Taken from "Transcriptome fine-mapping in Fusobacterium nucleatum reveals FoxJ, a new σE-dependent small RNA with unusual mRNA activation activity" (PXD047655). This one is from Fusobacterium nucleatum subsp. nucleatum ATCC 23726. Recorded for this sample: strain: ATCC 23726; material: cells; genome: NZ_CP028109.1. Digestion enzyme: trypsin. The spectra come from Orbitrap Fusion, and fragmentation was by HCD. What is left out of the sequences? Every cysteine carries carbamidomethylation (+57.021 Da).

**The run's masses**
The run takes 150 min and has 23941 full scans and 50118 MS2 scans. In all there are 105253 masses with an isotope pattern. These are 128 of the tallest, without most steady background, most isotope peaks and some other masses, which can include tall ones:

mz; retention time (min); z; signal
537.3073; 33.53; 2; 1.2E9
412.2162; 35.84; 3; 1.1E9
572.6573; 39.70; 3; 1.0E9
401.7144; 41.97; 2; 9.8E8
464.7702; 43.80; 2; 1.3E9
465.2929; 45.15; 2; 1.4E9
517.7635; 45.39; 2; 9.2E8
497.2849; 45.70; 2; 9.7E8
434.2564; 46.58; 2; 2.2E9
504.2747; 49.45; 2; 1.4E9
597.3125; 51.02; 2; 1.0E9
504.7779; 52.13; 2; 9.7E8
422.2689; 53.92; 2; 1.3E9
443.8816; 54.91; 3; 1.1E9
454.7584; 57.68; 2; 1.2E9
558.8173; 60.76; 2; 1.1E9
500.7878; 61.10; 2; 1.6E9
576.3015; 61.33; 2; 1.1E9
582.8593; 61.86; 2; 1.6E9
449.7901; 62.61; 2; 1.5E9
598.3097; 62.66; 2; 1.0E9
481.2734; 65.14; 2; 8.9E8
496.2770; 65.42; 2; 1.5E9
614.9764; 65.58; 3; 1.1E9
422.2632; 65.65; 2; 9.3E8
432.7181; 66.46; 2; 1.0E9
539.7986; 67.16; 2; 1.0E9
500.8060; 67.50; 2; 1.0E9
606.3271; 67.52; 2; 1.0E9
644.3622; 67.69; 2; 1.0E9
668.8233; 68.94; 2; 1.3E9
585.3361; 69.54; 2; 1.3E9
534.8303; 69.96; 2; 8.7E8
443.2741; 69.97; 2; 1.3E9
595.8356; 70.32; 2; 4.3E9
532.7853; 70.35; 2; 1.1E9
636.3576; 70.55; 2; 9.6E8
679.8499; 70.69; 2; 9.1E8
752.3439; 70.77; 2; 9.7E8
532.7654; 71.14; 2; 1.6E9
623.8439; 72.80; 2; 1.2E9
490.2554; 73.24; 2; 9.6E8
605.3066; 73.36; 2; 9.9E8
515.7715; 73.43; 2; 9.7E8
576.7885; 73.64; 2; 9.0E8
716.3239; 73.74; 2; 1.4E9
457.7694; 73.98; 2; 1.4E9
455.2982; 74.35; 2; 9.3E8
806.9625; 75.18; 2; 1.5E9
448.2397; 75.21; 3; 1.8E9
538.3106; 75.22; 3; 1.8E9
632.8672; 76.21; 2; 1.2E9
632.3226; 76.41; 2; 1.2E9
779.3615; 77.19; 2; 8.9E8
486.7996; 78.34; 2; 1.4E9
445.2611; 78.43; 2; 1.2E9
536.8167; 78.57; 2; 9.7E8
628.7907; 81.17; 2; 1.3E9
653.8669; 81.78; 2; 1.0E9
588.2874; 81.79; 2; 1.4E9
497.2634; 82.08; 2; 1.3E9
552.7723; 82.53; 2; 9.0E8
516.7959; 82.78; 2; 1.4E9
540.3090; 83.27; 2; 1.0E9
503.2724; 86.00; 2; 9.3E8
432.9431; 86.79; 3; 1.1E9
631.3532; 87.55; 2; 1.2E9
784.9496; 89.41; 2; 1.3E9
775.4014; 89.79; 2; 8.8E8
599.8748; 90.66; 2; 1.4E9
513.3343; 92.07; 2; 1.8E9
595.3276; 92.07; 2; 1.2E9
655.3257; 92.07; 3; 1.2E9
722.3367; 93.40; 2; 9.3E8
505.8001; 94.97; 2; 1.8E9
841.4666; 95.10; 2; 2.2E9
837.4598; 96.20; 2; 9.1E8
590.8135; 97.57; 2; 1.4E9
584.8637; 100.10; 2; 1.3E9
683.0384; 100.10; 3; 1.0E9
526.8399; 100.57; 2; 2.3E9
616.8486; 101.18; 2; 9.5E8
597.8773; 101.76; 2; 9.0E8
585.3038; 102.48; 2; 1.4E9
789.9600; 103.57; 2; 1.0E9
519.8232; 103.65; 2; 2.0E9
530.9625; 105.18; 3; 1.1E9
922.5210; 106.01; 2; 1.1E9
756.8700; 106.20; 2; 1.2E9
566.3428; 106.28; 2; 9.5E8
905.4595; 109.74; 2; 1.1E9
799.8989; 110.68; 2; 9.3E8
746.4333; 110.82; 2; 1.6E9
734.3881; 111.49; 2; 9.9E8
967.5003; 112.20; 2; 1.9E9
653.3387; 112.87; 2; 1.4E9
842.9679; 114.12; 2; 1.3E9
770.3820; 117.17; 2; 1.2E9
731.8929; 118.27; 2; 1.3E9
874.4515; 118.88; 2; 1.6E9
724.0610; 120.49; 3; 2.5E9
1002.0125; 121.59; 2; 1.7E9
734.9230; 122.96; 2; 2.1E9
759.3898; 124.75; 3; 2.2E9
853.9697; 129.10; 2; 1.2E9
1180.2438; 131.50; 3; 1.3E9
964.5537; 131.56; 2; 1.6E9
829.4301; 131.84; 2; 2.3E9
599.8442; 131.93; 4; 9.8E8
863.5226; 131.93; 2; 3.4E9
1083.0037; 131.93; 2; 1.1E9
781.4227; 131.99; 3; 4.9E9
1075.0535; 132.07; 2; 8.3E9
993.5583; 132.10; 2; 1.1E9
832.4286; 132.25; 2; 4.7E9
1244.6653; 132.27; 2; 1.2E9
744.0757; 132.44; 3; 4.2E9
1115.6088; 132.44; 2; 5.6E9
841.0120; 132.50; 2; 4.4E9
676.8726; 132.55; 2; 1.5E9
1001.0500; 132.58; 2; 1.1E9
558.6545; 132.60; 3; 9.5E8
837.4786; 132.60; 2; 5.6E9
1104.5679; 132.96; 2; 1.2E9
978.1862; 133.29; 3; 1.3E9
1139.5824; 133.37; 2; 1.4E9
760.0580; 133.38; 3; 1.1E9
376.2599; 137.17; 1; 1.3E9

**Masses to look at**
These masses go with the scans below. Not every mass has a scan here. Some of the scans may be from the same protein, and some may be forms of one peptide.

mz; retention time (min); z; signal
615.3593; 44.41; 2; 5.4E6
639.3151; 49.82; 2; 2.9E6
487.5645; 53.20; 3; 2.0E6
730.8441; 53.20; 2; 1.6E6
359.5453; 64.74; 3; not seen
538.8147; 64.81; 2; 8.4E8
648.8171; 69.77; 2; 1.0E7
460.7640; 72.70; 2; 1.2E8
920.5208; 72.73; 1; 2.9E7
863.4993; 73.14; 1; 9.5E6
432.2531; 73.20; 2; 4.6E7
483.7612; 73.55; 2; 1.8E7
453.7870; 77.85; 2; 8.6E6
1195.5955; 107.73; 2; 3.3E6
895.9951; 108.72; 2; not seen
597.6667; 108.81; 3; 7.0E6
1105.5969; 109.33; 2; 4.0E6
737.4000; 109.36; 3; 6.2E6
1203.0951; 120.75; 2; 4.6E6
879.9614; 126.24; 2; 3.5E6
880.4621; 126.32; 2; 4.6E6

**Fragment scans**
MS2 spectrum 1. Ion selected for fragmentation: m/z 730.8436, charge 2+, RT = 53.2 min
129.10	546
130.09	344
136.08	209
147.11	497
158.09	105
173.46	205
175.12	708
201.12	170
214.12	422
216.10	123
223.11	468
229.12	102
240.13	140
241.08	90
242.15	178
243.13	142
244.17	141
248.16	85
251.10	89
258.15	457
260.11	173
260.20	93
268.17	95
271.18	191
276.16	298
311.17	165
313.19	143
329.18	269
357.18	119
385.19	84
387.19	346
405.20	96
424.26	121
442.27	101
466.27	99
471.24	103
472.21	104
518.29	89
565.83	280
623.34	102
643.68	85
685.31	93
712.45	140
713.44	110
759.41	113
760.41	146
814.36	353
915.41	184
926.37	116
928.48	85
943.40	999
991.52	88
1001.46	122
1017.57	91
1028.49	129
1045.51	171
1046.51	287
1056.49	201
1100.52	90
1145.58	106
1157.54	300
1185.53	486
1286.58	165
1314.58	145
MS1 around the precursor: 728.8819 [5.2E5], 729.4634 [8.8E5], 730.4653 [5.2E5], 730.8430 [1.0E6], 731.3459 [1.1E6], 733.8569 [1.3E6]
Fragment ions: y1 147.11 | y2 276.16 | y3 405.20 | y4 518.29 | b3 385.19 | b5 685.31 | b6 814.36 | b7 943.40 | b7^2 472.21 | b8 1056.49 | b9 1185.53 | b10 1314.58 | y1-H2O 129.10 | y1-NH3 130.09 | y2-H2O 258.15 | y3-H2O 387.19 | b7-NH3 926.37 | a7 915.41 | a8 1028.49 | a9 1157.54 | a10 1286.58
Peptide matches:
- NNRNWEEIEEK	confident

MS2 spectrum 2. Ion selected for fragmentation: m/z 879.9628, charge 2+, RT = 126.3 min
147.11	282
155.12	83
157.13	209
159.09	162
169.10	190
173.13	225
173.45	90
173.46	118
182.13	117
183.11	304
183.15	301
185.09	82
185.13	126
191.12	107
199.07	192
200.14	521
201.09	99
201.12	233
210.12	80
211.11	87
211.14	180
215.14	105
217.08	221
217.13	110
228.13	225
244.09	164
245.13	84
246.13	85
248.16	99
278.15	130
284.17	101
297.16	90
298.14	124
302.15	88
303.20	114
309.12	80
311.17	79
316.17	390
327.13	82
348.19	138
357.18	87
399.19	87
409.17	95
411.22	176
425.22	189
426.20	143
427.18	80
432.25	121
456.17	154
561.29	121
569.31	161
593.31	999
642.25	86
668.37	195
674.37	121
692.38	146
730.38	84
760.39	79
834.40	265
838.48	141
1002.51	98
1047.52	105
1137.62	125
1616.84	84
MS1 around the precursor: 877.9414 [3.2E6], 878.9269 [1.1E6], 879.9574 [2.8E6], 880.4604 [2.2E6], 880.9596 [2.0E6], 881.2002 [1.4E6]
Fragment ions: y1 147.11 | y2 278.15 | y3 425.22 | y5 593.31 | y6 692.38 | y8 1002.51 | b2 228.13 | b2-H2O 210.12 | b2-NH3 211.11 | b3-H2O 297.16 | b3-NH3 298.14 | b4-H2O 426.20 | b4-NH3 427.18 | a2 200.14 | internal-PAF 316.17 | internal-SIF 348.19
Peptide matches:
- QVSEISIFYVPAFMK	confident

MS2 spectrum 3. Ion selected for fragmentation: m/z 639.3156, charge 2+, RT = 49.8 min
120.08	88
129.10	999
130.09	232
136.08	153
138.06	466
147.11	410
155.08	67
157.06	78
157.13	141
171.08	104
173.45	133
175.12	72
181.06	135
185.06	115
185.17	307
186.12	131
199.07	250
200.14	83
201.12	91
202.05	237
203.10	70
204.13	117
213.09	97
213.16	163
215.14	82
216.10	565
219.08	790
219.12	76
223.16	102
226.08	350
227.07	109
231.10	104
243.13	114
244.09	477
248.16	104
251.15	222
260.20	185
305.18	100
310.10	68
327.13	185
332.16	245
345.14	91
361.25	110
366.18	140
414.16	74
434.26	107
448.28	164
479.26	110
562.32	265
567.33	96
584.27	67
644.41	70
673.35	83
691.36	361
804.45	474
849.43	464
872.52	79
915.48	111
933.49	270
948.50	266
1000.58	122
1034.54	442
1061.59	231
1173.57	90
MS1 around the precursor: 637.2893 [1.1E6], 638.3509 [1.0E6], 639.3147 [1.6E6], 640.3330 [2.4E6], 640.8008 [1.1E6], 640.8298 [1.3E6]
Fragment ions: y1 147.11 | y2 260.20 | y3 361.25 | y4 448.28 | y5 562.32 | y6 691.36 | y7 804.45 | y8 933.49 | y9 1034.54 | b2 244.09 | b3 345.14 | y1-H2O 129.10 | y1-NH3 130.09 | y6-H2O 673.35 | y8-H2O 915.48 | b2-H2O 226.08 | b2-NH3 227.07 | b3-H2O 327.13 | a2 216.10
Peptide matches:
- NETELENSTLK	confident

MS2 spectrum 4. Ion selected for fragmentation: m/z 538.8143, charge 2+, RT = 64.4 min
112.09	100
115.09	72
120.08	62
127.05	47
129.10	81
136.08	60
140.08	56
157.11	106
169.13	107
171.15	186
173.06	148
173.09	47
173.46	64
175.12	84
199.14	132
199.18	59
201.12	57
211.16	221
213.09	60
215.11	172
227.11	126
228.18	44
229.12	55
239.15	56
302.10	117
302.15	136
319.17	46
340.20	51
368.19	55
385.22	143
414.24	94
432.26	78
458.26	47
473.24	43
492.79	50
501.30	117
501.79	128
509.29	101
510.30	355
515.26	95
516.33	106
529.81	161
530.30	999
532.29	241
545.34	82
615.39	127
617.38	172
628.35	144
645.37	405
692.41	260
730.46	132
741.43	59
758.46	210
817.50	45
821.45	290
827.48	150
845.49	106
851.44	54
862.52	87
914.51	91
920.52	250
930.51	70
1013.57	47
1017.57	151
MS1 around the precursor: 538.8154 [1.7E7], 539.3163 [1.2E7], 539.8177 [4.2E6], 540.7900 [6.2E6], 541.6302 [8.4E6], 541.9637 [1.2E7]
Fragment ions: y3 319.17 | y4 432.26 | y5 545.34 | y6 692.41 | y7 821.45 | y8 920.52 | b3 385.22 | b4 532.29 | b5 645.37 | b6 758.46 | b7 845.49 | b8^2 501.30 | y2-NH3 215.11 | y3-NH3 302.15 | b2-NH3 239.15 | b3-NH3 368.19 | b4-NH3 515.26 | b5-NH3 628.35 | b6-NH3 741.43 | b7-H2O 827.48 | b8-NH3^2 492.79 | a2 228.18 | a5 617.38 | a6 730.46 | a7 817.50 | parent-H2O^2 529.81 | parent-NH3^2 530.30 | internal-IS 201.12 | internal-VE 229.12 | R-NH3 immonium 112.09 | F immonium 120.08
Peptide matches:
- RVEFIISRG	confident
Probably co-isolated: GDEVVVVSPDVGGVKR [z=3] - b2 173.06 | y1 175.12 | b3 302.10 | y5 516.33 | y6 615.39 | y9 914.51 | y10 1013.57

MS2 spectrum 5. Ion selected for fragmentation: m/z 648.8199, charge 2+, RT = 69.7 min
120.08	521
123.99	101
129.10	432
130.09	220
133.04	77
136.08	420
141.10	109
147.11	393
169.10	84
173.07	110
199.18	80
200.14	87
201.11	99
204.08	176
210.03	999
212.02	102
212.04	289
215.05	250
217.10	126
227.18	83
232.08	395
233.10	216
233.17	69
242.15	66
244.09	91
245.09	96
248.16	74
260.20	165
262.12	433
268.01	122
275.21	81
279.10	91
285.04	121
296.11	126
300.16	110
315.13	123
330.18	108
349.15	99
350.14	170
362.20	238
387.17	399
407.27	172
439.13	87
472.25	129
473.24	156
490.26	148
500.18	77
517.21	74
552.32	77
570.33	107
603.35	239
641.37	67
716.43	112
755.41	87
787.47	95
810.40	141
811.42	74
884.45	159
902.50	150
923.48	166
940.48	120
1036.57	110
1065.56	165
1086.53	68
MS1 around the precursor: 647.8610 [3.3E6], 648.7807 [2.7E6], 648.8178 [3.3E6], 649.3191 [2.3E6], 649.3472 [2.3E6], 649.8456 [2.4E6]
Fragment ions: y1 147.11 | y2 248.16 | y3 362.20 | y4 490.26 | y5 603.35 | y6 716.43 | y7 787.47 | y8 902.50 | y9 1065.56 | b2 232.08 | y1-H2O 129.10 | y1-NH3 130.09 | y4-H2O 472.25 | y4-NH3 473.24 | a2 204.08 | internal-DAL 300.16 | internal-YDA 350.14 | internal-CYD 439.13 | C(cam) immonium 133.04 | Y immonium 136.08
Peptide matches:
- ACYDALLQNTK	confident

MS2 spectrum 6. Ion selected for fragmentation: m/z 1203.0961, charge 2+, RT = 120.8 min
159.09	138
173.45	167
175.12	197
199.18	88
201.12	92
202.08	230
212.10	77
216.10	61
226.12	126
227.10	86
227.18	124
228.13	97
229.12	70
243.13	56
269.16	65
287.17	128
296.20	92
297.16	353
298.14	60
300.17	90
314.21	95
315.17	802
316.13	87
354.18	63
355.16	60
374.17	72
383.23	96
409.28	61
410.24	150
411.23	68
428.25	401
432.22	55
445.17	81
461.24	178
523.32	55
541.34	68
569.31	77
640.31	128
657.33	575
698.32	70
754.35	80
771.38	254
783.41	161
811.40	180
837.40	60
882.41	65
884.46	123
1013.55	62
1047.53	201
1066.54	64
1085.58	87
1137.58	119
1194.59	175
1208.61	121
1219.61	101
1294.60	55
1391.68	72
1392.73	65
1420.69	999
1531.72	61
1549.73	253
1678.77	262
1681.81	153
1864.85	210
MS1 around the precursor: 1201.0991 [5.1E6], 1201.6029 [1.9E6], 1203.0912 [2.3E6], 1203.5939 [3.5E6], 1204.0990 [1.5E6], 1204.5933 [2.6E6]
Fragment ions: y1 175.12 | y3 432.22 | y5 657.33 | y6 771.38 | y7 884.46 | y8 1047.53 | y9 1194.59 | y11 1420.69 | y12 1549.73 | y13 1678.77 | y14 1864.85 | b2 202.08 | b3 315.17 | b4 428.25 | b5 541.34 | y5-NH3 640.31 | y6-NH3 754.35 | y12-H2O 1531.72 | b3-H2O 297.16 | b3-NH3 298.14 | b4-H2O 410.24 | b4-NH3 411.23 | b5-H2O 523.32 | a3 287.17 | internal-IL-CO 199.18 | internal-SI 201.12 | internal-NP 212.10 | internal-PQ 226.12 | internal-EP 227.10 | internal-IL 227.18 | internal-LN 228.13 | internal-SIL-H2O 296.20 | internal-LW 300.17 | internal-SIL 314.21 | internal-WE 316.13 | internal-PQQ 354.18 | internal-PEF 374.17 | internal-WEE 445.17 | W immonium 159.09
Peptide matches:
- NSILLWEEPEFYLNPQQER	confident

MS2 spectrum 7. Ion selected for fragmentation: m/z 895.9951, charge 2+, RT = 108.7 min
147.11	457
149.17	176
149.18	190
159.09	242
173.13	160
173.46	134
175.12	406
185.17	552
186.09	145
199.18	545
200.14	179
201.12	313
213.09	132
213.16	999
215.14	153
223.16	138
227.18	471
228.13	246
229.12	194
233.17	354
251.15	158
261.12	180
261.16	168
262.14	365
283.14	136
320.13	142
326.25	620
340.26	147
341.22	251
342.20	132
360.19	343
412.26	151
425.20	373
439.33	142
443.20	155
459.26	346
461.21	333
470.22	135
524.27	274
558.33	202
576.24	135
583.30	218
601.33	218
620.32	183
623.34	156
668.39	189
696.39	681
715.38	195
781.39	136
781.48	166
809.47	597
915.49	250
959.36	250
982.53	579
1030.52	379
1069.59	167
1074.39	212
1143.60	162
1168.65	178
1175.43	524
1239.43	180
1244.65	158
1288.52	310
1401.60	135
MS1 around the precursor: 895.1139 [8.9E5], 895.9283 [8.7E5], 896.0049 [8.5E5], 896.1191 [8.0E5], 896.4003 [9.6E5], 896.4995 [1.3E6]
Fragment ions: y1 147.11 | y2 262.14 | y3 425.20 | y4 524.27 | y5 623.34 | y8 982.53 | b2 227.18 | b3 341.22 | b4 412.26 | b6 696.39 | b7 809.47 | b9 1069.59 | b10 1168.65 | a2 199.18 | a6 668.39 | a7 781.48 | internal-PYV 360.19 | internal-PYVV 459.26 | internal-NAFH 470.22 | internal-PYVVV 558.33
Peptide matches:
- LLNAFHIPYVVVYDK	confident

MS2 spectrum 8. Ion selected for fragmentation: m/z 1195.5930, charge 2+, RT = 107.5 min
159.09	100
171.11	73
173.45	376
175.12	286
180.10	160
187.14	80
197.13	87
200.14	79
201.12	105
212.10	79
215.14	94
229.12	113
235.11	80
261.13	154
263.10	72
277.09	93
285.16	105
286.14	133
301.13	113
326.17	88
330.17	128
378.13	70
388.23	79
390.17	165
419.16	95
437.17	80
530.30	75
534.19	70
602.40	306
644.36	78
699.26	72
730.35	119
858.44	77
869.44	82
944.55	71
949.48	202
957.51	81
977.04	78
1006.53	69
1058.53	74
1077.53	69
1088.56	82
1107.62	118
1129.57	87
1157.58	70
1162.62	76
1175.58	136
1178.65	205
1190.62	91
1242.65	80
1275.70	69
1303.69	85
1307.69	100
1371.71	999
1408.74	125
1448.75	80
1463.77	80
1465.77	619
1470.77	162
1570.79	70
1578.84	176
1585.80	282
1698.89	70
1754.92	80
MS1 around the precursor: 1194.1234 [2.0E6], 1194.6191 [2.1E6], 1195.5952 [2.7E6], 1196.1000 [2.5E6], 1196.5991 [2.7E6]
Fragment ions: y1 175.12 | y5 602.40 | y8 944.55 | y9 1107.62 | y10 1178.65 | y11 1307.69 | y12 1408.74 | y13 1465.77 | y14 1578.84 | b2 229.12 | b3 286.14 | y13-NH3 1448.75 | a2 201.12 | internal-DGYT 437.17
Peptide matches:
- IDGYTDFIGTEAYNLDLSVKR	confident

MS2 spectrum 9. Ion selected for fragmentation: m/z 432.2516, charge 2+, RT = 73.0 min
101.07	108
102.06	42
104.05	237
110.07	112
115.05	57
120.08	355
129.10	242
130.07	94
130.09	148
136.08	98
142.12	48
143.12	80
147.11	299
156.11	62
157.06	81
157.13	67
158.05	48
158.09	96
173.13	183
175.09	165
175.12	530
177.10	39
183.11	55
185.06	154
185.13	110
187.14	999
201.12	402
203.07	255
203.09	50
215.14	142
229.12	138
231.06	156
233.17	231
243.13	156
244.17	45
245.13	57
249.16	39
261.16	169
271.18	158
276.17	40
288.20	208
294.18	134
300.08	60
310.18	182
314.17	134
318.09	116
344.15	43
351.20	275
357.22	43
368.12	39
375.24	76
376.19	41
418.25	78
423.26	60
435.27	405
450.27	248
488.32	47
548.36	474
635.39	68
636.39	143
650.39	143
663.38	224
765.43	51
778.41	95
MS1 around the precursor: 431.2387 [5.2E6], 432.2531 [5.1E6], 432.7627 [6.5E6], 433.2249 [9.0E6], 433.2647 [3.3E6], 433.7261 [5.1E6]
Fragment ions: y1 175.12 | y3 375.24 | y4 488.32 | y5 635.39 | b2 229.12 | b3 376.19 | y1-NH3 158.09 | y2-NH3 245.13 | a2 201.12 | E immonium 102.06 | F immonium 120.08
Peptide matches:
- VEFIISR	fairly confident
Probably co-isolated: SDDLFLR [z=2] - b2 203.07 | y2 288.20 | b3 318.09 | y3 435.27 | y4 548.36 | y5 663.38 | y6 778.41

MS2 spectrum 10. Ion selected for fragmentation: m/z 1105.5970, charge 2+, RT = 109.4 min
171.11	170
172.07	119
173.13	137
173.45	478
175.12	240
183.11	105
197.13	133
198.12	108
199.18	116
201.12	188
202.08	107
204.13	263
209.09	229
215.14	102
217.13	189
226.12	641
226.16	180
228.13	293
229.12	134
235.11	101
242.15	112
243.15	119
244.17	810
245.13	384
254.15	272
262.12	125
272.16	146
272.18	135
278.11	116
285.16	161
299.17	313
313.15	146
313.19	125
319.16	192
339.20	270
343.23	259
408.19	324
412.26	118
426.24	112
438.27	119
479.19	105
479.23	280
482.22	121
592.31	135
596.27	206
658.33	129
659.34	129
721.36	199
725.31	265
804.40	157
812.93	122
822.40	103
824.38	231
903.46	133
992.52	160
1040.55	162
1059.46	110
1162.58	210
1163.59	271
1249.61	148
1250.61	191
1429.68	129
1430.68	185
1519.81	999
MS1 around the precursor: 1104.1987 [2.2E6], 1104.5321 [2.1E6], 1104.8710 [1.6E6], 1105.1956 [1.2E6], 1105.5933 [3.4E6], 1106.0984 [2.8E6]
Fragment ions: y2 244.17 | y3 343.23 | b2 243.15 | b6 721.36 | y2-H2O 226.16 | b2-NH3 226.12
Peptide matches:
- NKPFYALETVINSNYIVPK	fairly confident

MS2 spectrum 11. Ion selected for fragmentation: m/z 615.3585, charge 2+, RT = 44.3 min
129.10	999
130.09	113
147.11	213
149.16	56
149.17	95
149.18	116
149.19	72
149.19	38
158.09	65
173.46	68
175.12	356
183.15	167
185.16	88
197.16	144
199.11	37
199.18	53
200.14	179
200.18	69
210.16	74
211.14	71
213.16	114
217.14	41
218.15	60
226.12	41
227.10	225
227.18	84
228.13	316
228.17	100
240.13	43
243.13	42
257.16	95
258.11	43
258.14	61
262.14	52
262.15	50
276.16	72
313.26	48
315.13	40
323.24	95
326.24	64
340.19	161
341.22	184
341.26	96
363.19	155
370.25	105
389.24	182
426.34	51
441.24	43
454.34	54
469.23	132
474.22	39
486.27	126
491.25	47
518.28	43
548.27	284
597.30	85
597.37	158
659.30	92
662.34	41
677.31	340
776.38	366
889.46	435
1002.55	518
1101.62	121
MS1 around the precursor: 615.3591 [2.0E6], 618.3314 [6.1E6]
Fragment ions: y1 147.11 | y2 262.14 | y3 363.19 | y4 491.25 | y5 548.27 | y6 677.31 | y7 776.38 | y8 889.46 | y9 1002.55 | y10 1101.62 | b2 228.17 | b3 341.26 | b4 454.34 | y1-H2O 129.10 | y1-NH3 130.09 | y4-NH3 474.22 | y6-H2O 659.30 | b2-H2O 210.16 | b2-NH3 211.14 | b3-H2O 323.24 | a2 200.18 | a3 313.26 | a4 426.34 | internal-VI-CO 185.16 | internal-IL-CO 199.18 | internal-VI 213.16 | internal-IL 227.18 | internal-EGQ 315.13 | internal-VIL 326.24
Peptide matches:
- KVILVEGQTDK	confident

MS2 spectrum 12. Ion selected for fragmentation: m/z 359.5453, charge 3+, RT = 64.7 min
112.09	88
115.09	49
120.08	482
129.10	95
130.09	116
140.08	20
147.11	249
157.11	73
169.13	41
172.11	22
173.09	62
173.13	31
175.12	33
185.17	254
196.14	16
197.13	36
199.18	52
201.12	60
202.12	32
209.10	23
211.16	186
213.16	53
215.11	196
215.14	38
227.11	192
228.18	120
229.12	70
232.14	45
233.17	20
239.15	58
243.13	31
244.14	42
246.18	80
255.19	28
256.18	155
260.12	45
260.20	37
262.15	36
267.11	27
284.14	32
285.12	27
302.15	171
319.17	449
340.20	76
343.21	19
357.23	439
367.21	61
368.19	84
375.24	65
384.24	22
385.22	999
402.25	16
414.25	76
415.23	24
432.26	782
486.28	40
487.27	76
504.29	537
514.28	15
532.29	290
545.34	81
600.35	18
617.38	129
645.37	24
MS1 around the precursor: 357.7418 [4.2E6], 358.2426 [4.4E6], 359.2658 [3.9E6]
The same neutral mass as scan 4, at another charge and at about the same time. The peaks in common include scan 4's b3, b4, b5, y3, y4 and y5.
Fragment ions: y2 232.14 | y3 319.17 | y4 432.26 | y5 545.34 | b2 256.18 | b3 385.22 | b4 532.29 | b5 645.37 | y2-NH3 215.11 | y3-NH3 302.15 | y4-H2O 414.25 | y4-NH3 415.23 | b2-NH3 239.15 | b2-NH3^2 120.08 | b3-H2O 367.21 | b3-NH3 368.19 | b4-H2O 514.28 | a2 228.18 | a3 357.23 | a4 504.29 | a5 617.38 | internal-IS-CO 173.13 | internal-IS 201.12 | internal-VE 229.12 | internal-SR 244.14 | R-NH3 immonium 112.09
Peptide matches:
- RVEFIISRG	confident

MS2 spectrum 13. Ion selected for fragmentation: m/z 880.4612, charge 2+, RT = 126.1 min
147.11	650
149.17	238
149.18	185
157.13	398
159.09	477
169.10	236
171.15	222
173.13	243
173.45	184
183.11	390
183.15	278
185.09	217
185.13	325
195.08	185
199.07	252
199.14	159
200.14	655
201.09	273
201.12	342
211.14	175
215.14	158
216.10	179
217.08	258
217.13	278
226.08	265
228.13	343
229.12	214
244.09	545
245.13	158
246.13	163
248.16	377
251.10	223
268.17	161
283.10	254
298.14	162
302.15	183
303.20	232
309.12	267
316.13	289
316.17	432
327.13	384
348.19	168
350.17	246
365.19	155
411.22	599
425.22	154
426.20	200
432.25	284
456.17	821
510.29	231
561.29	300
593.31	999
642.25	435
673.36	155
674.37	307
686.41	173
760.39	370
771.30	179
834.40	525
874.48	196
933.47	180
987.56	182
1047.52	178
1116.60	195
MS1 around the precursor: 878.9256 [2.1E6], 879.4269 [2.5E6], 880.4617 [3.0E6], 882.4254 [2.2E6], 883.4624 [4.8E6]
Fragment ions: nothing assigned
Peptide matches: unassigned

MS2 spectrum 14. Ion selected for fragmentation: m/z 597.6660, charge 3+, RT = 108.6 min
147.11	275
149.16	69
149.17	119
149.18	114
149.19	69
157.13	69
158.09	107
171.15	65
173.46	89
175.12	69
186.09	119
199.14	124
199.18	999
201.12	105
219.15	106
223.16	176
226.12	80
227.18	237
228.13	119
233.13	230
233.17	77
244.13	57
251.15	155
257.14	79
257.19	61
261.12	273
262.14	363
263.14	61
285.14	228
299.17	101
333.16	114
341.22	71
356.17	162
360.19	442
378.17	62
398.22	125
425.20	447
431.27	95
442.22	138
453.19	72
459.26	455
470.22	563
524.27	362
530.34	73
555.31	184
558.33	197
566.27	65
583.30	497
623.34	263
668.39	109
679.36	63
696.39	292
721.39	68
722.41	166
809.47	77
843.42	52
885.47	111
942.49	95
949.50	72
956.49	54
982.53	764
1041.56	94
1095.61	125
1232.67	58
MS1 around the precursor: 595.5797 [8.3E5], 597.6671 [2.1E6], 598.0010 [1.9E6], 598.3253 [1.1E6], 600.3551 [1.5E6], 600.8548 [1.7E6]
Same neutral mass as scan 7, in a different charge state and at about the same time. Shared peaks include that scan's b6, b7, y1, y2, y3, y4, y5 and y8.
Fragment ions: y1 147.11 | y2 262.14 | y3 425.20 | y4 524.27 | y5 623.34 | y6 722.41 | y7 885.47 | y8 982.53 | y9 1095.61 | y10 1232.67 | b2 227.18 | b3 341.22 | b6 696.39 | b7 809.47 | y2-H2O 244.13 | b6-NH3 679.36 | a2 199.18 | a6 668.39 | internal-NA-CO 158.09 | internal-VV-CO 171.15 | internal-NA 186.09 | internal-VV 199.14 | internal-HI-CO 223.16 | internal-LN 228.13 | internal-PY-CO 233.13 | internal-HI 251.15 | internal-FH-CO 257.14 | internal-PY 261.12 | internal-YV 263.14 | internal-FH 285.14 | internal-LNA 299.17 | internal-NAF 333.16 | internal-AFH 356.17 | internal-PYV 360.19 | internal-VYD 378.17 | internal-FHI 398.22 | internal-PYVV 459.26 | internal-NAFH 470.22 | internal-PYVVV 558.33 | internal-PYVVVY 721.39
Peptide matches:
- LLNAFHIPYVVVYDK	confident

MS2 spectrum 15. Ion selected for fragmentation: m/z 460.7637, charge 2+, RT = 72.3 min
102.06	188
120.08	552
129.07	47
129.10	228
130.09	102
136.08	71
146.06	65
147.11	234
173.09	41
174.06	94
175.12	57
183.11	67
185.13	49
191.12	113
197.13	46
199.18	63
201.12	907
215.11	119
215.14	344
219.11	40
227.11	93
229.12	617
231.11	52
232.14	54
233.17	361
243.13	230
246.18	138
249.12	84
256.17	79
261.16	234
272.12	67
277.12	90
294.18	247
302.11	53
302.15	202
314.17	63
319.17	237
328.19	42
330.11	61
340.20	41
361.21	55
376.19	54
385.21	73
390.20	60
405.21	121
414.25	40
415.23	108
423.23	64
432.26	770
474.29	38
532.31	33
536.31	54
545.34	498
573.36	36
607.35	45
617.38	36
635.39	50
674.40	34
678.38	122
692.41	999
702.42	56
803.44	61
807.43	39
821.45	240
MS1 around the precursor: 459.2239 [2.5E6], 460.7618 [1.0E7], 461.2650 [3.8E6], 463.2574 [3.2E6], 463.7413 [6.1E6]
Relative to scan 9, the neutral mass is about 57.02 Da heavier. Shared peaks include that scan's b2 and b3. Shifted by that mass: scan 9's y1 to 232.14 (y2 here), y3 to 432.26 (y4 here), y4 to 545.34 (y5 here), y5 to 692.41 (y6 here).
Fragment ions: y2 232.14 | y3 319.17 | y4 432.26 | y5 545.34 | y6 692.41 | y7 821.45 | b2 229.12 | b3 376.19 | y2-NH3 215.11 | y3-NH3 302.15 | y4-H2O 414.25 | y4-NH3 415.23 | y6-H2O 674.40 | y7-H2O 803.44 | a2 201.12 | internal-FI-CO 233.17 | internal-EF-CO 249.12 | internal-FI 261.16 | internal-EF 277.12 | internal-EFI 390.20 | E immonium 102.06 | F immonium 120.08
Peptide matches:
- VEFIISRG	confident

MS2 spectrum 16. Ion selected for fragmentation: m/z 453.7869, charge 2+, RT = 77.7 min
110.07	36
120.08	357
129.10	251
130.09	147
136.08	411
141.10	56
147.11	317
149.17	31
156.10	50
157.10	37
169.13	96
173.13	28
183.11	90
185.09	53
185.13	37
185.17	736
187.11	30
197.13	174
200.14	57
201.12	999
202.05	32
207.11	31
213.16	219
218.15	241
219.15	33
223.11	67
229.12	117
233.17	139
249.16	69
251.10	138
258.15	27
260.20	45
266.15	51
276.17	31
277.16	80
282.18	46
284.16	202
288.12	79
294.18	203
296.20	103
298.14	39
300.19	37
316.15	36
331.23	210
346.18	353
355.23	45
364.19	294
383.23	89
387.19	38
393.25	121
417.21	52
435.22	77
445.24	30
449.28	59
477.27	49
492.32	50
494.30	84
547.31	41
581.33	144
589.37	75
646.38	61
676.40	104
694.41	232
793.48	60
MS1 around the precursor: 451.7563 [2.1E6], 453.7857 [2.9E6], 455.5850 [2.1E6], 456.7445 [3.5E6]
Fragment ions: y1 147.11 | y2 218.15 | y3 331.23 | y4 494.30 | y5 581.33 | y6 694.41 | y7 793.48 | b2 213.16 | y1-H2O 129.10 | y1-NH3 130.09 | y2-H2O 200.14 | y2-NH3 201.12 | y4-NH3 477.27 | y6-H2O 676.40 | a2 185.17 | internal-LA 185.13 | internal-SY-CO 223.11 | internal-YL-CO 249.16 | internal-SY 251.10 | internal-YL 277.16 | internal-VLS-H2O 282.18 | internal-VLS 300.19 | internal-LSY-H2O 346.18 | internal-LSY 364.19 | internal-SYLA 435.22 | Y immonium 136.08
Peptide matches:
- IVLSYLAK	confident

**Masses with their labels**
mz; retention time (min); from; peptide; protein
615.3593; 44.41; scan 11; KVILVEGQTDK; Uncharacterized protein (D5RC42)
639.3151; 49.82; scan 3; NETELENSTLK; Uncharacterized protein (D5RC42)
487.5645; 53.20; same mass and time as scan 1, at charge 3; NNRNWEEIEEK; Uncharacterized protein (D5RC42)
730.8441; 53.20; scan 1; NNRNWEEIEEK; Uncharacterized protein (D5RC42)
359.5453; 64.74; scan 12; RVEFIISRG; ompF
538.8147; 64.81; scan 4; RVEFIISRG; ompF
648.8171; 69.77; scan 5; ACYDALLQNTK; Uncharacterized protein (D5RC42)
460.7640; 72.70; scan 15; VEFIISRG; ompF
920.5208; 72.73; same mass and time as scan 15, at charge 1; VEFIISRG; ompF
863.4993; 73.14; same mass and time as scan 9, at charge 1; VEFIISR; ompF
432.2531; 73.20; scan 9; VEFIISR; ompF
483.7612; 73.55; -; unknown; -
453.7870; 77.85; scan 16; IVLSYLAK; Uncharacterized protein (D5RC42)
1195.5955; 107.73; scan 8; IDGYTDFIGTEAYNLDLSVKR; ompF
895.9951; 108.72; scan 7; LLNAFHIPYVVVYDK; Uncharacterized protein (D5RC42)
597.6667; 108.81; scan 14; LLNAFHIPYVVVYDK; Uncharacterized protein (D5RC42)
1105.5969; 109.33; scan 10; NKPFYALETVINSNYIVPK; Uncharacterized protein (D5RC42)
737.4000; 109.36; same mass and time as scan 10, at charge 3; NKPFYALETVINSNYIVPK; Uncharacterized protein (D5RC42)
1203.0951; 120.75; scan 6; NSILLWEEPEFYLNPQQER; Uncharacterized protein (D5RC42)
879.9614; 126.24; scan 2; QVSEISIFYVPAFMK; Uncharacterized protein (D5RC42)
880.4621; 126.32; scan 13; unknown; -

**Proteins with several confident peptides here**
- Scans 1, 2, 3, 5, 6, 7, 10, 11, 14 and 16: 9 peptides of Uncharacterized protein (HMPREF0397_0777, D5RC42). These scans cover residues 103-113, 118-132, 195-224, 293-311, 337-351, 358-368 and 406-424 of its 438 residues.
- Scans 4, 8, 9, 12 and 15: 4 peptides of OmpA family protein (ompF, D5RC11). These scans cover residues 111-131 and 174-182 of its 182 residues.